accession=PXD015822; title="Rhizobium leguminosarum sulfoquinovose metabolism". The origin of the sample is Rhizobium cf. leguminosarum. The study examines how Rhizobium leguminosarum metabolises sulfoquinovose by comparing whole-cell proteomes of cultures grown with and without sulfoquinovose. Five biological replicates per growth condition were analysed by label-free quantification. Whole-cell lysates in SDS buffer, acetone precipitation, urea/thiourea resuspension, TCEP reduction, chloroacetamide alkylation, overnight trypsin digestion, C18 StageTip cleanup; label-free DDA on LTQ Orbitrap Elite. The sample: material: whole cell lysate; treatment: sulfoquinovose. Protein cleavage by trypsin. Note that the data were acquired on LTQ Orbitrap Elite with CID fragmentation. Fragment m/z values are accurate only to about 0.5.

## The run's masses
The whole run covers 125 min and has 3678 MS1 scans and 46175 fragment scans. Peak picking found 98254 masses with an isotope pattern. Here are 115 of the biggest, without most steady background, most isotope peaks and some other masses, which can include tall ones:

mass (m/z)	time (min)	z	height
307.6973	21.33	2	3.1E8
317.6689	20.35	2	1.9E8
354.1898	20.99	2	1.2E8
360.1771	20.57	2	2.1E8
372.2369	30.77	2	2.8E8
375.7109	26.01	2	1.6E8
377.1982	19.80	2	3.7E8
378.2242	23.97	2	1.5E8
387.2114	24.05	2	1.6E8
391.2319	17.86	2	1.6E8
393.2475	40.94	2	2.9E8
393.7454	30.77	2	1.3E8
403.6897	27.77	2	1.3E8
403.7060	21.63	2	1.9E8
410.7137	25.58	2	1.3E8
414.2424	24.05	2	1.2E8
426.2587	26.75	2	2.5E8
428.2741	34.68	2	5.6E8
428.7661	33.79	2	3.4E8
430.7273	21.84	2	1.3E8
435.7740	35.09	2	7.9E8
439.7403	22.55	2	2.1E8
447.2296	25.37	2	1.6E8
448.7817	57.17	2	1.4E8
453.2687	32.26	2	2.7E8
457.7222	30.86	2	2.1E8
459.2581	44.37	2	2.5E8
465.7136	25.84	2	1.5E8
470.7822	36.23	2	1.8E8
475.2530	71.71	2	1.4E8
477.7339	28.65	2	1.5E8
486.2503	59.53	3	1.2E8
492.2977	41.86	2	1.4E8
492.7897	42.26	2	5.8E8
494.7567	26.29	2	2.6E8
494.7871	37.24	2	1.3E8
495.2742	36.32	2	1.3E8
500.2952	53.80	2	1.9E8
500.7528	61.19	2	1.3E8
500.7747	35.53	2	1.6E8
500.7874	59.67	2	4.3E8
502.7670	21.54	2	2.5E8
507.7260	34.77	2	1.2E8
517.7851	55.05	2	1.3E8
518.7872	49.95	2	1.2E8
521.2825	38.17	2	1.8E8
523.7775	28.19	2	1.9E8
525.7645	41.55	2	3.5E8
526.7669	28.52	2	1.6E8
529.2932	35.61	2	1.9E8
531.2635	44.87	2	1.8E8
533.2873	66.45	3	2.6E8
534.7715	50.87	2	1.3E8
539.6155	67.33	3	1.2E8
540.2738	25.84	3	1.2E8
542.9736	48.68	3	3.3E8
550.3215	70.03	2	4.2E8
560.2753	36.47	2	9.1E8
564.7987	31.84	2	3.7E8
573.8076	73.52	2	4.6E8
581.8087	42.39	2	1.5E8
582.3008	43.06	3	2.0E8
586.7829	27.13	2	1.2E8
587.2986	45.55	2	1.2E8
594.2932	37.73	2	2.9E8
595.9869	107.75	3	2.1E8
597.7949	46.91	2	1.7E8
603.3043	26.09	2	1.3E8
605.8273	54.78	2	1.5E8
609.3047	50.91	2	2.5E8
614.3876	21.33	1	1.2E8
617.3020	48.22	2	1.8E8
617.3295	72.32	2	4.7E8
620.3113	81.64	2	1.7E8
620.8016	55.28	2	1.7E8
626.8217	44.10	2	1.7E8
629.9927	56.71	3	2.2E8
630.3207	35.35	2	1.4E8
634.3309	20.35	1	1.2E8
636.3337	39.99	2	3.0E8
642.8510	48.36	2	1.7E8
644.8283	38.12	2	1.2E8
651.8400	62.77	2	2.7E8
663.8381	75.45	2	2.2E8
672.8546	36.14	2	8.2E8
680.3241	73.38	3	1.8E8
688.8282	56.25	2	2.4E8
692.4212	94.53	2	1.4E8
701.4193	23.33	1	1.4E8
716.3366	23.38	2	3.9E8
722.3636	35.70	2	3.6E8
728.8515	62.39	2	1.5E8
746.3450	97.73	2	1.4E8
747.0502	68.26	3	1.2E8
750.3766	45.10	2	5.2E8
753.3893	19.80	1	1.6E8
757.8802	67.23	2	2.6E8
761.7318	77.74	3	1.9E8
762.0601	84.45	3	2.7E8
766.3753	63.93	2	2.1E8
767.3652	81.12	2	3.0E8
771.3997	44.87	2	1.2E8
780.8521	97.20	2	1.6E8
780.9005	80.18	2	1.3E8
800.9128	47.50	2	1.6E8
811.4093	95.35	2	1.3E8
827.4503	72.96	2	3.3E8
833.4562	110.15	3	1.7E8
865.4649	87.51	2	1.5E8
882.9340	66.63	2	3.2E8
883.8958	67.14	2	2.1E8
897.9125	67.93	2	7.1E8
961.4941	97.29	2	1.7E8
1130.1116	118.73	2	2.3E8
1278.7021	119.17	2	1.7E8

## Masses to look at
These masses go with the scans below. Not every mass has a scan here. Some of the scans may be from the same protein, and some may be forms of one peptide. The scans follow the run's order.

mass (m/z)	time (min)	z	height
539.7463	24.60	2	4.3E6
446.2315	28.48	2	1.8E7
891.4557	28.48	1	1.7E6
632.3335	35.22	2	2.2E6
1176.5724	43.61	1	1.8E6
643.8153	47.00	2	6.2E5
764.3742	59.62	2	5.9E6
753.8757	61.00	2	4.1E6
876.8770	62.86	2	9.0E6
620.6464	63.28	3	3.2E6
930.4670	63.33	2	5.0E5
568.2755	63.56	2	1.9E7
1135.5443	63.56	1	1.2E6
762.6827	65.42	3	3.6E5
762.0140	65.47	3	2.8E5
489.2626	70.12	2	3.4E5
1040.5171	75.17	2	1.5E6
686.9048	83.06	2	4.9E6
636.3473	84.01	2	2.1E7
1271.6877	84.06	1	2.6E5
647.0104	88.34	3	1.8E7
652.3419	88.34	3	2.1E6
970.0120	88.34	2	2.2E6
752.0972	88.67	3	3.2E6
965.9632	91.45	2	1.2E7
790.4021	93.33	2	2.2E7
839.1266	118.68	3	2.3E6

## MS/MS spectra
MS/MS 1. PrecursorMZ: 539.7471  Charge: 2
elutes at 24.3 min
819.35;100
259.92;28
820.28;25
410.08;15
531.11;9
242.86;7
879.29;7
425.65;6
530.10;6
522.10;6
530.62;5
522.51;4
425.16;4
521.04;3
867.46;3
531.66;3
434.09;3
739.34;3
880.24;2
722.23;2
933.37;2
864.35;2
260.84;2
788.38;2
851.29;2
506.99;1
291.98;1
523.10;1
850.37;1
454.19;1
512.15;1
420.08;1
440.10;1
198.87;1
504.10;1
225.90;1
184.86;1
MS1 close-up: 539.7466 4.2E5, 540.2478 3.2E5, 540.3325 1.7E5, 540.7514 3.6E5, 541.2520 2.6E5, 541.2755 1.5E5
ID: MQPPEAYDK, probability 65%
Peak identities: b2-NH3+ 242.86, b2+ 259.92, y7++ 410.08, y3+ 425.16, precursor-H2O++ 530.62, y6+ 722.23, y7+ 819.35, y7+ 13C 820.28

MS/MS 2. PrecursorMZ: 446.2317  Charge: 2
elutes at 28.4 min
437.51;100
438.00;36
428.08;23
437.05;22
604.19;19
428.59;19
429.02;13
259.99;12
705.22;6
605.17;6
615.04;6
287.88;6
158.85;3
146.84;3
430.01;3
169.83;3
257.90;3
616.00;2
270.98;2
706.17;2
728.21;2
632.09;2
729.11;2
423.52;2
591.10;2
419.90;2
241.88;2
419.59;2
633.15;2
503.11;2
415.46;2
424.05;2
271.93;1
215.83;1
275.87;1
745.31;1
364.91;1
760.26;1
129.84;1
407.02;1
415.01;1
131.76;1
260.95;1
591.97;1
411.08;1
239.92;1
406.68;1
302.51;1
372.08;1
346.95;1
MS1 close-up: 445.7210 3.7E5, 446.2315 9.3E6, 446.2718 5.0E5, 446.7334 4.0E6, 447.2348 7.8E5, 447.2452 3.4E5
ID: WTTNELK, probability 98%
Peak identities: y1+ 146.84, y2+ or a2+ 259.99, b2-NH3+ 270.98, b2+ 287.88, precursor-H2O++ 437.51, precursor-NH3++ 438.00, y5+ 604.19, y5+ 13C 605.17, b5-NH3+ 615.04, b5-NH3+ 13C 616.00, b5+ 632.09, y6+ 705.22, y6+ 13C 706.17, b6-NH3+ 728.21

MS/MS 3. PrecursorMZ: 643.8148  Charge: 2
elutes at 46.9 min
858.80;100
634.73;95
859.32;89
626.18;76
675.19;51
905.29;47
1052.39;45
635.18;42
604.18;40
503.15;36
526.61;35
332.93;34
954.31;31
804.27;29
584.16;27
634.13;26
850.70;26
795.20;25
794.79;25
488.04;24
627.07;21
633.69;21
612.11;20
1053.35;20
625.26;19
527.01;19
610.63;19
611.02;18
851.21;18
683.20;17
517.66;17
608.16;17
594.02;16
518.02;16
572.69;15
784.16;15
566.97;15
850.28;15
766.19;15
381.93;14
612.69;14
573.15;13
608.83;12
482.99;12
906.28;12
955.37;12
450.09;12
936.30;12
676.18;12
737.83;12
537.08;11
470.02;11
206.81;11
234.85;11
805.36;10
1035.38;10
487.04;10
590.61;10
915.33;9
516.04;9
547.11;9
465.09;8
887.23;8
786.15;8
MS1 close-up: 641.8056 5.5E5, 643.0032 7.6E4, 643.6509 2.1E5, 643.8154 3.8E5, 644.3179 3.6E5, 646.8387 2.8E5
ID: AYFTEATGIDAK, probability 99%
Peak identities: b2+ 234.85, y3+ 332.93, b3+ 381.93, b4-H2O+ 465.09, b4+ 482.99, y5+ 503.15, y10++ 526.61, a5+ 584.16, b5-H2O+ 594.02, y6+ 604.18, y11++ 608.16, b5+ 612.11, precursor-H2O++ 634.73, y7+ 675.19, y7+ 13C 676.18, b6+ 683.20, b7-H2O+ 766.19, b7+ 784.16, y8-H2O+ 786.15, y8+ 804.27, y8+ 13C 805.36, y9+ 905.29, y9+ 13C 906.28, b9-H2O+ 936.30, b9+ 954.31, b9+ 13C 955.37, y10-NH3+ 1035.38, y10+ 1052.39, y10+ 13C 1053.35

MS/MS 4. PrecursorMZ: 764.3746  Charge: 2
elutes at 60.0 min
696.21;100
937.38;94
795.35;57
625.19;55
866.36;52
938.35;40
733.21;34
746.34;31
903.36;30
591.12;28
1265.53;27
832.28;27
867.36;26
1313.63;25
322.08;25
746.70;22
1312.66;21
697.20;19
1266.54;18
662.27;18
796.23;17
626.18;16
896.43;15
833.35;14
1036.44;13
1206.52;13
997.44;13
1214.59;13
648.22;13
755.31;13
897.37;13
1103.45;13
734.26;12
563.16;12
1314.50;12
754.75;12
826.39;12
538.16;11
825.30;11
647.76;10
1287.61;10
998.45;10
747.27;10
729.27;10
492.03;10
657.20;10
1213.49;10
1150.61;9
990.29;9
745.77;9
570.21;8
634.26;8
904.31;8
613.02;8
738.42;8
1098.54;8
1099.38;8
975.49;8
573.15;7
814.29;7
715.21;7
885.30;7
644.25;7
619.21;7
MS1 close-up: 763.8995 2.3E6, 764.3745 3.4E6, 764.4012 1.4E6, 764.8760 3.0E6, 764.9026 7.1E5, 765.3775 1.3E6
ID: YVDGGVAAVASTDFR, probability 99%
Peak identities: y2+ 322.08, b5+ 492.03, y4+ 538.16, a6+ 563.16, b6-H2O+ 573.15, b6+ 591.12, y5+ 625.19, y5+ 13C 626.18, a7+ 634.26, b7-H2O+ 644.25, b7+ 662.27, y6+ 696.21, y6+ 13C 697.20, b8-H2O+ 715.21, b8+ 733.21, b8+ 13C 734.26, precursor-H2O++ 755.31, y7+ 795.35, y7+ 13C 796.23, b9-H2O+ 814.29, b9+ 832.28, b9+ 13C 833.35, y8+ 866.36, y8+ 13C 867.36, b10-H2O+ 885.30, b10+ 903.36, b10+ 13C 904.31, y9+ 937.38, y9+ 13C 938.35, b11+ 990.29, y10+ 1036.44, y12+ 1150.61, b13+ 1206.52, y13+ 1265.53, y13+ 13C 1266.54

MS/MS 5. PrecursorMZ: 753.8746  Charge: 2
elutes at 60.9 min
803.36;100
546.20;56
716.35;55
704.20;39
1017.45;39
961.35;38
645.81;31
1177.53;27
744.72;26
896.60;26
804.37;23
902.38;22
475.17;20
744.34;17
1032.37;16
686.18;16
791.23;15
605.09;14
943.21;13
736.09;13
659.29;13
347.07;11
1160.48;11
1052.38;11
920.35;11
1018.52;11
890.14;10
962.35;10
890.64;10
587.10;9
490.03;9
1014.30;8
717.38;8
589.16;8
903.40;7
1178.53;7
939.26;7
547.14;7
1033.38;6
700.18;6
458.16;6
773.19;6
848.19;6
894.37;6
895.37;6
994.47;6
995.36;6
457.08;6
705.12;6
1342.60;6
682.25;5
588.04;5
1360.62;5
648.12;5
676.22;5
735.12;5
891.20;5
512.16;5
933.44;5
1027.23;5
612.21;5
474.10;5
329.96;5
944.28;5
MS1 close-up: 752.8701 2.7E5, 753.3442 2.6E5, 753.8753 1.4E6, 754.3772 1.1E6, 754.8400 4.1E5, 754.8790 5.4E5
ID: TDLC[Carbamidomethyl]DVSGIAQTVK, probability 99%
Peak identities: y3+ 347.07, y4-H2O+ 457.08, y4-NH3+ 458.16, y4+ 475.17, b4+ 490.03, y5+ 546.20, y5+ 13C 547.14, b5-H2O+ 587.10, y11++ 589.16, b5+ 605.09, y12++ 645.81, y6+ 659.29, a6+ 676.22, b6-H2O+ 686.18, b6+ 704.20, b6+ 13C 705.12, y7+ 716.35, y7+ 13C 717.38, precursor-H2O++ 744.72, b7-H2O+ 773.19, b7+ 791.23, y8+ 803.36, y8+ 13C 804.37, b8+ 848.19, y9+ 902.38, y9+ 13C 903.40, b9+ 961.35, b9+ 13C 962.35, b10-H2O+ 1014.30, y10+ 1017.45, y10+ 13C 1018.52, b10+ 1032.37, b10+ 13C 1033.38, b11+ or y11-NH3+ 1160.48, y11+ 1177.53, y11+ 13C 1178.53, b13-H2O+ 1342.60, b13+ 1360.62

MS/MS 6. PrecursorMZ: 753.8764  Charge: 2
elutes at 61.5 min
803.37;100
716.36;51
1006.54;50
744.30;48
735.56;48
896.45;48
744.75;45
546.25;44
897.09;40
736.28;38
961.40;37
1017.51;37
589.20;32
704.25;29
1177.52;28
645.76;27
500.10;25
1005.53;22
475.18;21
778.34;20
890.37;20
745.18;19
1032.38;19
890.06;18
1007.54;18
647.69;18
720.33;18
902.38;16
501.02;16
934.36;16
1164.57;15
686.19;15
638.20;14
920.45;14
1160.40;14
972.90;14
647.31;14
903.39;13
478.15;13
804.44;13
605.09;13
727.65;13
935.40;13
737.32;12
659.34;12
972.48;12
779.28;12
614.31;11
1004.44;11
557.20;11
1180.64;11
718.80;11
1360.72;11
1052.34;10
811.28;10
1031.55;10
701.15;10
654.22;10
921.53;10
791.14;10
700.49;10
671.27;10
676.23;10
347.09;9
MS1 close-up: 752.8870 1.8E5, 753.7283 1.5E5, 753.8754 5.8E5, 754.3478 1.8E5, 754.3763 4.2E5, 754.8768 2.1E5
The same precursor as scan 5. Shared peaks include scan 5's y6+, y7+, y8+, y9+, y10+, y11+, y11++ and y12++.
ID: TDLC[Carbamidomethyl]DVSGIAQTVK, probability 99%
Peak identities: y3+ 347.09, y4+ 475.18, y5+ 546.25, y11++ 589.20, b5+ 605.09, y12++ 645.76, y6+ 659.34, a6+ 676.23, b6-H2O+ 686.19, b6+ 704.25, y7+ 716.36, precursor-H2O++ 744.75, b7+ 791.14, y8+ 803.37, y8+ 13C 804.44, y9+ 902.38, b9+ 961.40, a10+ 1004.44, y10+ 1017.51, b10+ 1032.38, b11+ 1160.40, y11+ 1177.52, b13+ 1360.72

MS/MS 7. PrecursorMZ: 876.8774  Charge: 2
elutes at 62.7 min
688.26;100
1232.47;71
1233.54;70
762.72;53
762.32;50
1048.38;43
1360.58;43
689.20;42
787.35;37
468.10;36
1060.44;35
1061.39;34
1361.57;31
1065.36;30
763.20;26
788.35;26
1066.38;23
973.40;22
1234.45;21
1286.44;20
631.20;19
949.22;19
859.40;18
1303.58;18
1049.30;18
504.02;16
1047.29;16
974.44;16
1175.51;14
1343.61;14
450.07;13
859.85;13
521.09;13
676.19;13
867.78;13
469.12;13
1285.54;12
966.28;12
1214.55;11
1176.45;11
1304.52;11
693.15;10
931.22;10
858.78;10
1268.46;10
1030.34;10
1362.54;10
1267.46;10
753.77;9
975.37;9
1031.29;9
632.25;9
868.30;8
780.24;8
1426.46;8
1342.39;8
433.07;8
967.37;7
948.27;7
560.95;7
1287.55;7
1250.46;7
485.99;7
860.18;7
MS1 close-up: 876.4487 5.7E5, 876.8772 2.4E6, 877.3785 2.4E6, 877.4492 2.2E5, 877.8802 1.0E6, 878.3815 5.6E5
ID: DNYGAGDSWVGYGTYK, probability 99%
Peak identities: b4-NH3+ 433.07, b4+ 450.07, y4+ 468.10, y4+ 13C 469.12, b5-NH3+ 504.02, b5+ 521.09, y5+ 631.20, y5+ 13C 632.25, b7-NH3+ 676.19, y6+ 688.26, y6+ 13C 689.20, b7+ 693.15, y14++ 762.72, b8+ 780.24, y7+ 787.35, precursor-H2O++ 867.78, b9-H2O+ 948.27, b9-NH3+ 949.22, b9+ 966.28, b9+ 13C 967.37, y8+ 973.40, y8+ 13C 974.44, b10-H2O+ 1047.29, b10-NH3+ 1048.38, b10-NH3+ 13C 1049.30, y9+ 1060.44, b10+ 1065.36, b10+ 13C 1066.38, y10+ 1175.51, y10+ 13C 1176.45, y11+ 1232.47, y11+ 13C 1233.54, b12-H2O+ 1267.46, b12-NH3+ 1268.46, b12+ or y12-H2O+ 1285.54, y12+ 1303.58, y12+ 13C 1304.52, b13+ 1342.39, y13+ 1360.58, y13+ 13C 1361.57, b14-NH3+ 1426.46

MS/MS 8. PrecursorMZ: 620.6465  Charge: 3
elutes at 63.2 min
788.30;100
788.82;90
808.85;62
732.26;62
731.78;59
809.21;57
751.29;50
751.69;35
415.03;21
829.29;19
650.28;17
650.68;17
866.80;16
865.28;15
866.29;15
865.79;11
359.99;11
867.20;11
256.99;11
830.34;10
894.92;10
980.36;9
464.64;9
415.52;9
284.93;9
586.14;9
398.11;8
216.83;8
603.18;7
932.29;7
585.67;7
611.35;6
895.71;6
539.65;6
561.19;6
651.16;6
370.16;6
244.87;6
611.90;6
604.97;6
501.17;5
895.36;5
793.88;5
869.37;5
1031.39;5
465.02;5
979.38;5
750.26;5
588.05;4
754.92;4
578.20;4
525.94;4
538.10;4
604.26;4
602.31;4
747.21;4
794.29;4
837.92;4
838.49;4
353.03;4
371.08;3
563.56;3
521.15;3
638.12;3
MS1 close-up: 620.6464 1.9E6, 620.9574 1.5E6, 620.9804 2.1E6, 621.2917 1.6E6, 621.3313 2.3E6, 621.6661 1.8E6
ID: AGGVLYEELVPEYHQR, probability 99%
Peak identities: a4+ 256.99, b4+ or y2-H2O+ 284.93, b5+ 398.11, y6++ 415.03, y7++ 464.64, y8++ 521.15, b6+ 561.19, y9++ 585.67, y4+ 603.18, y4+ 13C 604.26, y10++ 650.28, y11++ 731.78, y5+ 732.26, y12++ 788.30, y6+ 829.29, y6+ 13C 830.34, y13++ 837.92, y14++ 866.80, y15++ 894.92, b9+ 932.29, b10+ 1031.39

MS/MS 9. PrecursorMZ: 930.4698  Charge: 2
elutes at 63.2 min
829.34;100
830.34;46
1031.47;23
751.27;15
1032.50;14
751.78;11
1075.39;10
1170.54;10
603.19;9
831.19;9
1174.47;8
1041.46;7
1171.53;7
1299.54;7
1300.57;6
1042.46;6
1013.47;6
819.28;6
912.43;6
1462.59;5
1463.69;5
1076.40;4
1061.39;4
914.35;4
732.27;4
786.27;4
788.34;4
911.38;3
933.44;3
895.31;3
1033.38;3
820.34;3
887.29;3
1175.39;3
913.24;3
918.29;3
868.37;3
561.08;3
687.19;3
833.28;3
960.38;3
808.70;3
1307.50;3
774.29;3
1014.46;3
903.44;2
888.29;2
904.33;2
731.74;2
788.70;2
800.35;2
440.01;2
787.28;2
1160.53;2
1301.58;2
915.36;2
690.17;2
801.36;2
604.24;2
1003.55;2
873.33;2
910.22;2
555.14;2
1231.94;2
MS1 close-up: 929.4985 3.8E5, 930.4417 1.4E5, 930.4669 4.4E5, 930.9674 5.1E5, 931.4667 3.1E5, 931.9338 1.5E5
Same neutral mass as scan 8, in a different charge state and at about the same time. The peaks in common include scan 8's b6+, b10+, y4+, y5+, y6+, y11++ and y12++.
ID: AGGVLYEELVPEYHQR, probability 99%
Peak identities: y3+ 440.01, b6+ 561.08, y4+ 603.19, y4+ 13C 604.24, b7+ 690.17, y11++ 731.74, y5+ 732.27, y12++ 788.34, b8+ 819.28, b8+ 13C 820.34, y6+ 829.34, y6+ 13C 830.34, y7-NH3+ 911.38, b9-H2O+ 914.35, b9-H2O+ 13C 915.36, b10-H2O+ 1013.47, b10-H2O+ 13C 1014.46, b10+ 1031.47, b10+ 13C 1032.50, y8+ 1041.46, y8+ 13C 1042.46, y9+ 1170.54, y9+ 13C 1171.53, y10+ 1299.54, y10+ 13C 1300.57, y11+ 1462.59, y11+ 13C 1463.69

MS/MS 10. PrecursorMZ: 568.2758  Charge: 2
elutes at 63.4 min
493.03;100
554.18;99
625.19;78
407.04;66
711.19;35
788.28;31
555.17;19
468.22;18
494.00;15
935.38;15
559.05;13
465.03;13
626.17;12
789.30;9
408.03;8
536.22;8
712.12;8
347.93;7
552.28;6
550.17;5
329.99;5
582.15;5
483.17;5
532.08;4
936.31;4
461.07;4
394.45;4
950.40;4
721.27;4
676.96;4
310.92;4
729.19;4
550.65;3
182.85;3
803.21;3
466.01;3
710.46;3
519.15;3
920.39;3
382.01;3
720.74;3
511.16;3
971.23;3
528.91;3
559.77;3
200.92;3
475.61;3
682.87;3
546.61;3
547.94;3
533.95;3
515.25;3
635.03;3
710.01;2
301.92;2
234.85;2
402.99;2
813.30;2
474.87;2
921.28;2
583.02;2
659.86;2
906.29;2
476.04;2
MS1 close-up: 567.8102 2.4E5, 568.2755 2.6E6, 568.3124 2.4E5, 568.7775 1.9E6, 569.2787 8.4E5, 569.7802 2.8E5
ID: EAFYAFPYK, probability 99%
Peak identities: b2+ 200.92, b3-H2O+ 329.99, y3+ 407.04, y3+ 13C 408.03, y7++ 468.22, b4-H2O+ 493.03, b4-H2O+ 13C 494.00, b4+ 511.16, y4-H2O+ 536.22, y4+ 554.18, y4+ 13C 555.17, precursor-H2O++ 559.05, b5+ 582.15, b5+ 13C 583.02, y5+ 625.19, y5+ 13C 626.17, b6-H2O+ 711.19, b6-H2O+ 13C 712.12, b6+ 729.19, y6+ 788.28, y6+ 13C 789.30, y7+ 935.38, y7+ 13C 936.31, b8-H2O+ 971.23

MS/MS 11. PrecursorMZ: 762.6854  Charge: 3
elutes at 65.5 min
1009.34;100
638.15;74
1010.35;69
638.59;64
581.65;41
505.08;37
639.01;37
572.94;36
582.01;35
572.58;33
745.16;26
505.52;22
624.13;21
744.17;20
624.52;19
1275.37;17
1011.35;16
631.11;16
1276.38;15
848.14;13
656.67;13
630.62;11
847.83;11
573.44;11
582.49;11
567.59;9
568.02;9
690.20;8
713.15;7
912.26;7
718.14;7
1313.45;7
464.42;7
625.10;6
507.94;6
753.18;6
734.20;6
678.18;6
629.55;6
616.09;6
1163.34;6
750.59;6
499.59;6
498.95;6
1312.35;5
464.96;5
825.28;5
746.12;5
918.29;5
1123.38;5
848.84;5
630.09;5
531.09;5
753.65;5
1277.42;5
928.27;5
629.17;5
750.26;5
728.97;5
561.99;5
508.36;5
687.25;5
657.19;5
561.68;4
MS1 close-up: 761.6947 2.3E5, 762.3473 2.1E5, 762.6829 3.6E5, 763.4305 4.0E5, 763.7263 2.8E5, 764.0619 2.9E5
ID: C[Carbamidomethyl]YMHHQASFIPSFFPEGTK with an M+2 precursor, probability 99%
Peak identities: y9++ 505.08, b8++ 508.36, y10++ 561.99, b9-H2O++ 572.94, b9++ 581.65, b10++ 638.15, y7+ 825.28, b7+ 928.27, y9+ 1009.34, y9+ 13C 1010.35, b10+ 1275.37, b10+ 13C 1276.38

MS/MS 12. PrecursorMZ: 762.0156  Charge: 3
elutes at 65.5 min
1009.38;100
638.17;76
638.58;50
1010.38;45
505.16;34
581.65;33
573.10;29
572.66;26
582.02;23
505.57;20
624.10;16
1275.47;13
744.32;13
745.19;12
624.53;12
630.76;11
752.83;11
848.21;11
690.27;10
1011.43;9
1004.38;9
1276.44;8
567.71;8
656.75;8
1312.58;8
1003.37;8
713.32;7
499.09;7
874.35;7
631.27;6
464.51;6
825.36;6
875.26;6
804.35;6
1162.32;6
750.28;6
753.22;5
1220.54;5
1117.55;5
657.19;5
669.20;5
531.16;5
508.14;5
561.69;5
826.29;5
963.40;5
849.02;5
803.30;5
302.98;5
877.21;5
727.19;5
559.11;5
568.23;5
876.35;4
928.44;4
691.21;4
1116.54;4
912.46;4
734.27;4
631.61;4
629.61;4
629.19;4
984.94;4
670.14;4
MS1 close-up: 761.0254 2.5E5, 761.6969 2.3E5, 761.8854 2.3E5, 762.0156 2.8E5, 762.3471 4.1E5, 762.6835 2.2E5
ID: C[Carbamidomethyl]YMHHQASFIPSFFPEGTK, probability 90%
Peak identities: y9++ 505.16, y5+ 531.16, b9-H2O++ 572.66, b9++ 581.65, b10++ 638.17, y7+ 825.36, y8+ 912.46, b7+ 928.44, y9+ 1009.38, y9+ 13C 1010.38, b9+ 1162.32, b10+ 1275.47, b10+ 13C 1276.44

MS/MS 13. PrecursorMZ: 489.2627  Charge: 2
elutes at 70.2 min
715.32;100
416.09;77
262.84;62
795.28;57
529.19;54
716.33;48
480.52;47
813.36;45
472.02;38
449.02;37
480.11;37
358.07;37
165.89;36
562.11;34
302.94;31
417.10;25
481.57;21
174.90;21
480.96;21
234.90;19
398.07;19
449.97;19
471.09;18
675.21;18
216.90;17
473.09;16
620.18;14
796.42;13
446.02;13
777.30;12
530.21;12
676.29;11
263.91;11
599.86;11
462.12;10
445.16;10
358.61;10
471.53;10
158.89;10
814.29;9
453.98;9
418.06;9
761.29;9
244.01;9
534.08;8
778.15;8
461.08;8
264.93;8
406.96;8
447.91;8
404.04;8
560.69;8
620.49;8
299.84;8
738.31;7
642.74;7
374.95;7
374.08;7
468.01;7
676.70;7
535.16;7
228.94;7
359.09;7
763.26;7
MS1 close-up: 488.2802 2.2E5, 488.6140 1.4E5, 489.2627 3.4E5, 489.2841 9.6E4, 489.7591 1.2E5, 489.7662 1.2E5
ID: FDWLIQR, probability 98%
Peak identities: immonium W 158.89, y1+ 174.90, a2+ 234.90, b2+ 262.84, y2+ 302.94, y5++ 358.07, y3-H2O+ 398.07, y3+ 416.09, y3+ 13C 417.10, b3+ 449.02, precursor-H2O++ 480.11, y4+ 529.19, y4+ 13C 530.21, a4+ 534.08, b4+ 562.11, b5+ 675.21, y5+ 715.32, y5+ 13C 716.33

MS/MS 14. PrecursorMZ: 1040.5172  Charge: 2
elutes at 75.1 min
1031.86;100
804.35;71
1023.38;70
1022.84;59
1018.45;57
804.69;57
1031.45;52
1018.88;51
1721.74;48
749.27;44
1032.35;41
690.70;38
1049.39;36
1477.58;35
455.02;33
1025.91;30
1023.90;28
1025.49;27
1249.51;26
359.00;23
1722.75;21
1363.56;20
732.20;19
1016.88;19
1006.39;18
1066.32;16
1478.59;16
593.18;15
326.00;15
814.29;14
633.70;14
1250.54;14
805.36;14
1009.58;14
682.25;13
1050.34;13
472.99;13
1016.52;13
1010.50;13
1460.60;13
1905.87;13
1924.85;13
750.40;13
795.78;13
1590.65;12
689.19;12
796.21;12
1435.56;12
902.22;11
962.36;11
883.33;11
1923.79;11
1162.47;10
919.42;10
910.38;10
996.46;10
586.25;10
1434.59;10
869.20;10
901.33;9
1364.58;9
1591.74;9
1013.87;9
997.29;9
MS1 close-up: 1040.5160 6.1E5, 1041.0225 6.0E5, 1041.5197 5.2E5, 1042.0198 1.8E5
ID: [Acetyl]-SITELNNSISTESFRPSR, probability 99%
Peak identities: b3-H2O+ 326.00, y3+ 359.00, b4-H2O+ 455.02, b4+ 472.99, b5+ 586.25, y11++ 633.70, b6-H2O+ 682.25, y12++ 690.70, y6-NH3+ 732.20, y6+ 749.27, y6+ 13C 750.40, b7-H2O+ 796.21, y14++ 804.35, b7+ 814.29, y15++ 869.20, b8-H2O+ 883.33, b8+ 901.33, y16++ 919.42, y8-NH3+ 962.36, b9-H2O+ 996.46, precursor-H2O++ 1031.86, y9-NH3+ 1049.39, y9-NH3+ 13C 1050.34, y9+ 1066.32, y10-NH3+ 1162.47, y11-NH3+ 1249.51, y11-NH3+ 13C 1250.54, y12-NH3+ 1363.56, y12-NH3+ 13C 1364.58, y13-NH3+ 1477.58, y13-NH3+ 13C 1478.59, y14-NH3+ 1590.65, y14-NH3+ 13C 1591.74, b15+ 1721.74, b15+ 13C 1722.75, b17+ 1905.87

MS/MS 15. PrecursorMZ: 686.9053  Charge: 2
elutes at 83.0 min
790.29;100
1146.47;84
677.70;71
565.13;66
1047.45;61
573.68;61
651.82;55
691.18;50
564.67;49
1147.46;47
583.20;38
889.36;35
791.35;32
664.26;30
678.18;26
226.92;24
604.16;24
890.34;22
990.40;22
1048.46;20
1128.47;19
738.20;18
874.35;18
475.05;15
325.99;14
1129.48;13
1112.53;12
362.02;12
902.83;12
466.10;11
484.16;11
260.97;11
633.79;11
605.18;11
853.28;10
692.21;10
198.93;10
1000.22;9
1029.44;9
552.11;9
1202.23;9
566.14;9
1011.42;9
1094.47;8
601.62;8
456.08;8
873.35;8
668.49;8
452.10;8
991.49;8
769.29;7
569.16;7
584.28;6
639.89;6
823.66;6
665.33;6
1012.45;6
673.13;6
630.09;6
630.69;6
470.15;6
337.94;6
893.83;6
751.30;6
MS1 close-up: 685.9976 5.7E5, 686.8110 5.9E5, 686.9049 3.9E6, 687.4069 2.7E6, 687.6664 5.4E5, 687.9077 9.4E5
ID: IIVGTVVSELTGGK, probability 99%
Peak identities: a2+ 198.93, b2+ 226.92, y3+ 260.97, b3+ 325.99, y4+ 362.02, a5+ 456.08, b5-H2O+ 466.10, y5+ 475.05, b5+ 484.16, b6-H2O+ 565.13, b6-H2O+ 13C 566.14, y12++ 573.68, b6+ 583.20, b6+ 13C 584.28, y6+ 604.16, y6+ 13C 605.18, y13++ 630.09, b7-H2O+ 664.26, b7-H2O+ 13C 665.33, y7-H2O+ 673.13, precursor-H2O++ 677.70, y7+ 691.18, y7+ 13C 692.21, b8-H2O+ 751.30, b8+ 769.29, y8+ 790.29, y8+ 13C 791.35, y9+ 889.36, y9+ 13C 890.34, y10+ 990.40, y10+ 13C 991.49, b10+ 1011.42, b10+ 13C 1012.45, y11-H2O+ 1029.44, y11+ 1047.45, y11+ 13C 1048.46, b11-H2O+ 1094.47, b11+ 1112.53, y12-H2O+ 1128.47, y12+ 1146.47, y12+ 13C 1147.46

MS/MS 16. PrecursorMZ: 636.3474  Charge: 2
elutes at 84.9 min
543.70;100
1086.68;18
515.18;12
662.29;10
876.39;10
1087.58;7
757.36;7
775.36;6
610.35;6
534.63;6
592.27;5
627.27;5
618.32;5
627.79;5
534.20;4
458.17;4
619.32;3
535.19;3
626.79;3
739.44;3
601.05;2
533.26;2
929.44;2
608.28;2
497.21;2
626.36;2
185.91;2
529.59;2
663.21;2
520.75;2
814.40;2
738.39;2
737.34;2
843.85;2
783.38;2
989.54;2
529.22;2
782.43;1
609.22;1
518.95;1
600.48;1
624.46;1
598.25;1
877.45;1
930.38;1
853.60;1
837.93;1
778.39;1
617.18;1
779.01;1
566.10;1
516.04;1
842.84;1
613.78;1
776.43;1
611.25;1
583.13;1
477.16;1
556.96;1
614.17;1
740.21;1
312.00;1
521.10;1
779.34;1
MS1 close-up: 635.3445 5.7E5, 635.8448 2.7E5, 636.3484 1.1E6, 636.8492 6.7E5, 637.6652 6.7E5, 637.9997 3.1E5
ID: GQPLTIFGPWR, probability 99%
Peak identities: y3+ 458.17, y4+ 515.18, y4+ 13C 516.04, y9++ 543.70, b6-H2O+ 592.27, y10++ 608.28, b6+ 610.35, b6+ 13C 611.25, precursor-H2O++ 627.27, y5+ 662.29, y5+ 13C 663.21, b7-H2O+ 739.44, b7+ 757.36, y6+ 775.36, y6+ 13C 776.43, y7+ 876.39, y7+ 13C 877.45, y9+ 1086.68, y9+ 13C 1087.58

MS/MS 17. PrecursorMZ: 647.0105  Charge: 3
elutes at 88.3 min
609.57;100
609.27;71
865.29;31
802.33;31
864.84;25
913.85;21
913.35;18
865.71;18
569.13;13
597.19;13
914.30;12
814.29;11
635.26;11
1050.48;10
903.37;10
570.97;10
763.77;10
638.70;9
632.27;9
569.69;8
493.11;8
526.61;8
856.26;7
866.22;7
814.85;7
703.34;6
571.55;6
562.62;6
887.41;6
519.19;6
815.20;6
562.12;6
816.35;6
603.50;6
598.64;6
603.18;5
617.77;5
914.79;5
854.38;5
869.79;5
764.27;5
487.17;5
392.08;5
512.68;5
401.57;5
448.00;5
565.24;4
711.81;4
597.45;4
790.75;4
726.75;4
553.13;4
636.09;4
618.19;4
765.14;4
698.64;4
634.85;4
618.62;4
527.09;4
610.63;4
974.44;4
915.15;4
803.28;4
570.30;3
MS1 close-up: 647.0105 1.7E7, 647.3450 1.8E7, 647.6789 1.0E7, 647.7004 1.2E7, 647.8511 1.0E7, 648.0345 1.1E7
ID: IPTTMEELHALTDQIVK, probability 99%
Peak identities: y10++ 569.13, y16+++ 609.57, y6+ 703.34, y13++ 763.77, b7+ 802.33, b7+ 13C 803.28, y14++ 814.29, y15++ 865.29, y16++ 913.85

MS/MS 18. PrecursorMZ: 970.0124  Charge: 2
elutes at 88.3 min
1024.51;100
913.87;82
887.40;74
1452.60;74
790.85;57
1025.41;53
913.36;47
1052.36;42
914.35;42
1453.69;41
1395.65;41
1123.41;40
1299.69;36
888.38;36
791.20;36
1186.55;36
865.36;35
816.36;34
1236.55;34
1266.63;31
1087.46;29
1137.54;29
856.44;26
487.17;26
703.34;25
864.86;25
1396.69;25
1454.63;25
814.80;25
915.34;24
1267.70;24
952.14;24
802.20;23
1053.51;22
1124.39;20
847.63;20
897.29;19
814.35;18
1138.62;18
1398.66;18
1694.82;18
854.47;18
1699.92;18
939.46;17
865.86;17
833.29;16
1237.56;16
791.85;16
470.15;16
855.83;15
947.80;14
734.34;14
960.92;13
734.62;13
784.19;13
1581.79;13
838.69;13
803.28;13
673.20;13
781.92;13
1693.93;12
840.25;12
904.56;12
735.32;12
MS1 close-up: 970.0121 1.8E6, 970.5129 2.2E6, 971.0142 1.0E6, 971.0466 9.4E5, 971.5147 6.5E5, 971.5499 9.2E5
Same neutral mass as scan 17, in a different charge state and at about the same time. Shared peaks include that scan's b7+, y6+, y15++ and y16++.
ID: IPTTMEELHALTDQIVK, probability 99%
Peak identities: y4-NH3+ 470.15, y4+ 487.17, b6+ 673.20, y6+ 703.34, b7-H2O+ 784.19, b14++ 790.85, b7+ 802.20, b7+ 13C 803.28, y14++ 814.80, y7+ 816.36, y15++ 865.36, y8+ 887.40, y8+ 13C 888.38, b8-H2O+ 897.29, y16-H2O++ 904.56, y16++ 913.87, precursor-H2O++ 960.92, y9+ 1024.51, y9+ 13C 1025.41, b9+ 1052.36, b9+ 13C 1053.51, b10+ 1123.41, b10+ 13C 1124.39, y10+ 1137.54, y10+ 13C 1138.62, b11+ 1236.55, b11+ 13C 1237.56, y11+ 1266.63, y11+ 13C 1267.70, y12+ 1395.65, y12+ 13C 1396.69, b13+ 1452.60, b13+ 13C 1453.69

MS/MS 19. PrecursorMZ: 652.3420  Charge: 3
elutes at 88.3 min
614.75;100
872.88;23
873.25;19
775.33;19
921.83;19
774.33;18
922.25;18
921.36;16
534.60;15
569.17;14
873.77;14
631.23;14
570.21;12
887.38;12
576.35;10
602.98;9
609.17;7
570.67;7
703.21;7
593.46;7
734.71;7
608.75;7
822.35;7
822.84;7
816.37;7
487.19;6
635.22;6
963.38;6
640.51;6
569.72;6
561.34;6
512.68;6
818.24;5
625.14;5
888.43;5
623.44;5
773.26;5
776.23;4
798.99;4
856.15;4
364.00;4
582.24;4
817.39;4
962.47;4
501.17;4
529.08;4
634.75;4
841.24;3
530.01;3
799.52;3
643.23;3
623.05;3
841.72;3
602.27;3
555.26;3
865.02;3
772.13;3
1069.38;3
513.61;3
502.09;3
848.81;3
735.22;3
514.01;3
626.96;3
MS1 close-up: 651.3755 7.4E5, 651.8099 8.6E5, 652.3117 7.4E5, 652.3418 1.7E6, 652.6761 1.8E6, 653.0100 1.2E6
Compared with scan 18, the neutral mass is about 15.99 Da heavier. Shared peaks include that scan's y4+, y6+, y7+ and y8+. Shifted by that mass, divided by the ion's charge: that scan's b7+ to 818.24, y14++ to 822.35, y15++ to 872.88, y16++ to 921.83.
ID: IPTTM[Oxidation]EELHALTDQIVK, probability 99%
Peak identities: y4+ 487.19, b9++ 534.60, y10++ 569.17, y5+ 602.27, y16+++ 614.75, y6+ 703.21, y7+ 816.37, y7+ 13C 817.39, b7+ 818.24, y14++ 822.35, y15++ 872.88, y8+ 887.38, y8+ 13C 888.43, y16++ 921.83

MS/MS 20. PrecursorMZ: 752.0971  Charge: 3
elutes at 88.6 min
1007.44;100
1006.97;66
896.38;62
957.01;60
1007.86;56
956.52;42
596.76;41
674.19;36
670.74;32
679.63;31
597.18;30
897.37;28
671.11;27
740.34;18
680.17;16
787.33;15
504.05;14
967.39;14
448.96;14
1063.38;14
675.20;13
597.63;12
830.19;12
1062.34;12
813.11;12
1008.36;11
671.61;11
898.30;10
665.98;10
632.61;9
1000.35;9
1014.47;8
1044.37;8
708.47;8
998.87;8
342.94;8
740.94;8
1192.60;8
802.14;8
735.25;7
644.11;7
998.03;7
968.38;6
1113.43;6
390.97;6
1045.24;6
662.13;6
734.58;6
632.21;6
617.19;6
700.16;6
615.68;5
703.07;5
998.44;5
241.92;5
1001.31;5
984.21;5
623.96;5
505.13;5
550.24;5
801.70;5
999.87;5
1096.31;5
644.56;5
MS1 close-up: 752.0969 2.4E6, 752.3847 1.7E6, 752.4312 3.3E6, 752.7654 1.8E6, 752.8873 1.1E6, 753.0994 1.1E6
ID: IQTPVIHSDAPQAPLVDLVLK, probability 90%
Peak identities: b2+ 241.92, b3+ 342.94, y8++ 448.96, y11++ 596.76, y12++ 632.61, b12++ 644.11, b13-H2O++ 670.74, b13++ 679.63, y15++ 801.70, y8+ 896.38, y8+ 13C 897.37, y18++ 957.01, y9+ 967.39, y9+ 13C 968.38, y19++ 1007.44, b10-H2O+ 1044.37, b10-H2O+ 13C 1045.24, b10+ 1062.34, y11+ 1192.60

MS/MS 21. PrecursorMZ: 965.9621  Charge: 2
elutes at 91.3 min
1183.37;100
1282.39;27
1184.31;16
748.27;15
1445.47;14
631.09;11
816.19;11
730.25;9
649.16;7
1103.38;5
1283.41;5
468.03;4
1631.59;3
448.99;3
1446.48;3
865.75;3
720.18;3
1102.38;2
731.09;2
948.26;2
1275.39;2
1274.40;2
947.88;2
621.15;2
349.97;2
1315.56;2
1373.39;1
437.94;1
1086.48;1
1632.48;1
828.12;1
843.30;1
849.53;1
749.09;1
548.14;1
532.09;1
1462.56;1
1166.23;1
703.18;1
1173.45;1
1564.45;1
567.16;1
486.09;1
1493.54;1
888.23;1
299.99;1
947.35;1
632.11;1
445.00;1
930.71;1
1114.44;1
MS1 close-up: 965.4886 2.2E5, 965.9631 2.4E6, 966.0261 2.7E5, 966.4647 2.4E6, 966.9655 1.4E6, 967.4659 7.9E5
ID: SLVWYVPENFEEAGYK, probability 99%
Peak identities: b4-H2O+ 468.03, y5+ 567.16, b5-H2O+ 631.09, b5-H2O+ 13C 632.11, b5+ 649.16, a6+ 720.18, b6-H2O+ 730.25, b6-H2O+ 13C 731.09, b6+ 748.27, b6+ 13C 749.09, y13++ 816.19, y7+ 843.30, y14++ 865.75, y10+ 1183.37, y10+ 13C 1184.31, y11+ 1282.39, y11+ 13C 1283.41, y12+ 1445.47, y12+ 13C 1446.48, b12+ 1493.54, y13+ 1631.59, y13+ 13C 1632.48

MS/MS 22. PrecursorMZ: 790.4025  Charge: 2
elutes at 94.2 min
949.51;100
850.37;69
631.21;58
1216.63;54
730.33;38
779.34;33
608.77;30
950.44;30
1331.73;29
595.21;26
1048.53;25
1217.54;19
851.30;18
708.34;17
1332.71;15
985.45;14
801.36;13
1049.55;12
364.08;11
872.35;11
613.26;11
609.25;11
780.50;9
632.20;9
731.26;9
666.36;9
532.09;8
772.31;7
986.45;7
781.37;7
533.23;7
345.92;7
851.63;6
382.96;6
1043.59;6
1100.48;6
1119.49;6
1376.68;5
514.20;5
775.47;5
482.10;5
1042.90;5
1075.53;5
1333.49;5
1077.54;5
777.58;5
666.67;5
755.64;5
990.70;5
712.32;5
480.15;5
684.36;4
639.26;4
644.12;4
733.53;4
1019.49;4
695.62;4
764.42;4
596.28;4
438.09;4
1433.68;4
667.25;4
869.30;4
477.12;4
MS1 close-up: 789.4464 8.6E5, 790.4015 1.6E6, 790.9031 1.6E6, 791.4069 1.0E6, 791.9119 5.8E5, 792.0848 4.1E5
ID: FTDPAVVAAIDEFGK, probability 99%
Peak identities: b3+ 364.08, y4+ 480.15, b5-H2O+ 514.20, b5+ 532.09, y5+ 595.21, y5+ 13C 596.28, y12++ 608.77, b6-H2O+ 613.26, b6+ 631.21, b6+ 13C 632.20, y13++ 666.36, y6+ 708.34, b7-H2O+ 712.32, b7+ 730.33, b7+ 13C 731.26, y7+ 779.34, y7+ 13C 780.50, b8+ 801.36, y8+ 850.37, y8+ 13C 851.30, b9+ 872.35, y9+ 949.51, y9+ 13C 950.44, b10+ 985.45, b10+ 13C 986.45, y10+ 1048.53, y10+ 13C 1049.55, b11+ 1100.48, y11+ 1119.49, y12+ 1216.63, y12+ 13C 1217.54, y13+ 1331.73, y13+ 13C 1332.71, b13+ 1376.68, b14+ 1433.68

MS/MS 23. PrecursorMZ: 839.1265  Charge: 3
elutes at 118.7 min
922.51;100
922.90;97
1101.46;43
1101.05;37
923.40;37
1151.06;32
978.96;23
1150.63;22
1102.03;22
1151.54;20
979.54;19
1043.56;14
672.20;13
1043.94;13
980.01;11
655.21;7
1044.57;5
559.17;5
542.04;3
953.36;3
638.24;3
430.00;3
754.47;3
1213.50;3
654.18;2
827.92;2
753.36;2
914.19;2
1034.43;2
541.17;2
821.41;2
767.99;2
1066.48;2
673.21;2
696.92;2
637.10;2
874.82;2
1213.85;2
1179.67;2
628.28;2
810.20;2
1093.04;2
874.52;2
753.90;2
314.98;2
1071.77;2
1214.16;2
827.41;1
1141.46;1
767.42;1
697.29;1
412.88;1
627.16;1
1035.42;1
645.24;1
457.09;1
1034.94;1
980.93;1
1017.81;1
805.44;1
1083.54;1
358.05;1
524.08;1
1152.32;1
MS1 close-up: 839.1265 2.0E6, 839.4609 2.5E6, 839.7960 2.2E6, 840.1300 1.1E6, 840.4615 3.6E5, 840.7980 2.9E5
ID: TNVDELPQLLNVLLGHMSIVGPR, probability 99%
Peak identities: b4+ 430.00, b5-NH3+ 542.04, b5+ 559.17, b6-H2O+ 654.18, b6-NH3+ 655.21, b6+ 672.20, b6+ 13C 673.21, y13++ 696.92, y14++ 753.36, y17++ 922.51, y9+ 953.36, y18++ or b18-H2O++ 978.96, y19++ 1043.56, y10+ 1066.48, y20++ 1101.46, y21++ 1151.06

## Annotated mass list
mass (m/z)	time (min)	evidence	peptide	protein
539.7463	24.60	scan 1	MQPPEAYDK (uncertain)	Carbohydrate ABC transporter substrate-binding protein (A0A7Y2W5Y8), if the peptide is right
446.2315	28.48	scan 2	WTTNELK	Carbohydrate ABC transporter substrate-binding protein (A0A7Y2W5Y8)
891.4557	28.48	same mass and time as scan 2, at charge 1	WTTNELK	Carbohydrate ABC transporter substrate-binding protein (A0A7Y2W5Y8)
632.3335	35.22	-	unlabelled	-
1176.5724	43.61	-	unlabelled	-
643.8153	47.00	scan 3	AYFTEATGIDAK	Carbohydrate ABC transporter substrate-binding protein (A0A7Y2W5Y8)
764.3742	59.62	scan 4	YVDGGVAAVASTDFR	Carbohydrate ABC transporter substrate-binding protein (A0A7Y2W5Y8)
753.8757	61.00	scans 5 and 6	TDLC[Carbamidomethyl]DVSGIAQTVK	Sugar transferase (A0A6P0B6V9)
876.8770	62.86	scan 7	DNYGAGDSWVGYGTYK	Carbohydrate ABC transporter substrate-binding protein (A0A7Y2W5Y8)
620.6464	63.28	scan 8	AGGVLYEELVPEYHQR	Sugar transferase (A0A6P0B6V9)
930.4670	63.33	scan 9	AGGVLYEELVPEYHQR	Sugar transferase (A0A6P0B6V9)
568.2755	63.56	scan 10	EAFYAFPYK	Carbohydrate ABC transporter substrate-binding protein (A0A7Y2W5Y8)
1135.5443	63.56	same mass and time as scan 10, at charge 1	EAFYAFPYK	Carbohydrate ABC transporter substrate-binding protein (A0A7Y2W5Y8)
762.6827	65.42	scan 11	C[Carbamidomethyl]YMHHQASFIPSFFPEGTK with an M+2 precursor	Carbohydrate ABC transporter substrate-binding protein (A0A7Y2W5Y8)
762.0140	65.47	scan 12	C[Carbamidomethyl]YMHHQASFIPSFFPEGTK	Carbohydrate ABC transporter substrate-binding protein (A0A7Y2W5Y8)
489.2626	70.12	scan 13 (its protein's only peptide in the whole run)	FDWLIQR	Peptide/nickel transport system substrate-binding protein (A0A7W9ZT72) (rests on one peptide)
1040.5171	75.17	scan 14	[Acetyl]-SITELNNSISTESFRPSR	Sugar transferase (A0A6P0B6V9)
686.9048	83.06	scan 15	IIVGTVVSELTGGK	Sugar transferase (A0A6P0B6V9)
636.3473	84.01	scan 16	GQPLTIFGPWR	Carbohydrate ABC transporter substrate-binding protein (A0A7Y2W5Y8)
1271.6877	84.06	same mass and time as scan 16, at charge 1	GQPLTIFGPWR	Carbohydrate ABC transporter substrate-binding protein (A0A7Y2W5Y8)
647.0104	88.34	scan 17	IPTTMEELHALTDQIVK	Carbohydrate ABC transporter substrate-binding protein (A0A7Y2W5Y8)
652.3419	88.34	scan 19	IPTTM[Oxidation]EELHALTDQIVK	Carbohydrate ABC transporter substrate-binding protein (A0A7Y2W5Y8)
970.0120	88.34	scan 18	IPTTMEELHALTDQIVK	Carbohydrate ABC transporter substrate-binding protein (A0A7Y2W5Y8)
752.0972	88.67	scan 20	IQTPVIHSDAPQAPLVDLVLK	Sugar transferase (A0A6P0B6V9)
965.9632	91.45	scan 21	SLVWYVPENFEEAGYK	Carbohydrate ABC transporter substrate-binding protein (A0A7Y2W5Y8)
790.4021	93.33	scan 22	FTDPAVVAAIDEFGK	Carbohydrate ABC transporter substrate-binding protein (A0A7Y2W5Y8)
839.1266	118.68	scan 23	TNVDELPQLLNVLLGHMSIVGPR	a variant or close relative of Sugar transferase (A0A6P0B6V9)

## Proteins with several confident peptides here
- Scans 2, 3, 4, 7, 10, 11, 12, 16, 17, 18, 19, 21 and 22: 10 peptides of Carbohydrate ABC transporter substrate-binding protein (HLI17_15930, A0A7Y2W5Y8, Rhizobium laguerreae). These scans cover residues 51-61, 73-84, 138-153, 159-167, 172-204, 244-265, 272-286 and 299-317 of its 453 residues. Scan 1 may belong here too.
- Scans 5, 6, 8, 9, 14, 15, 20 and 23: 6 peptides of Sugar transferase (GR204_07125, A0A6P0B6V9, Rhizobium leguminosarum) or of its close relatives.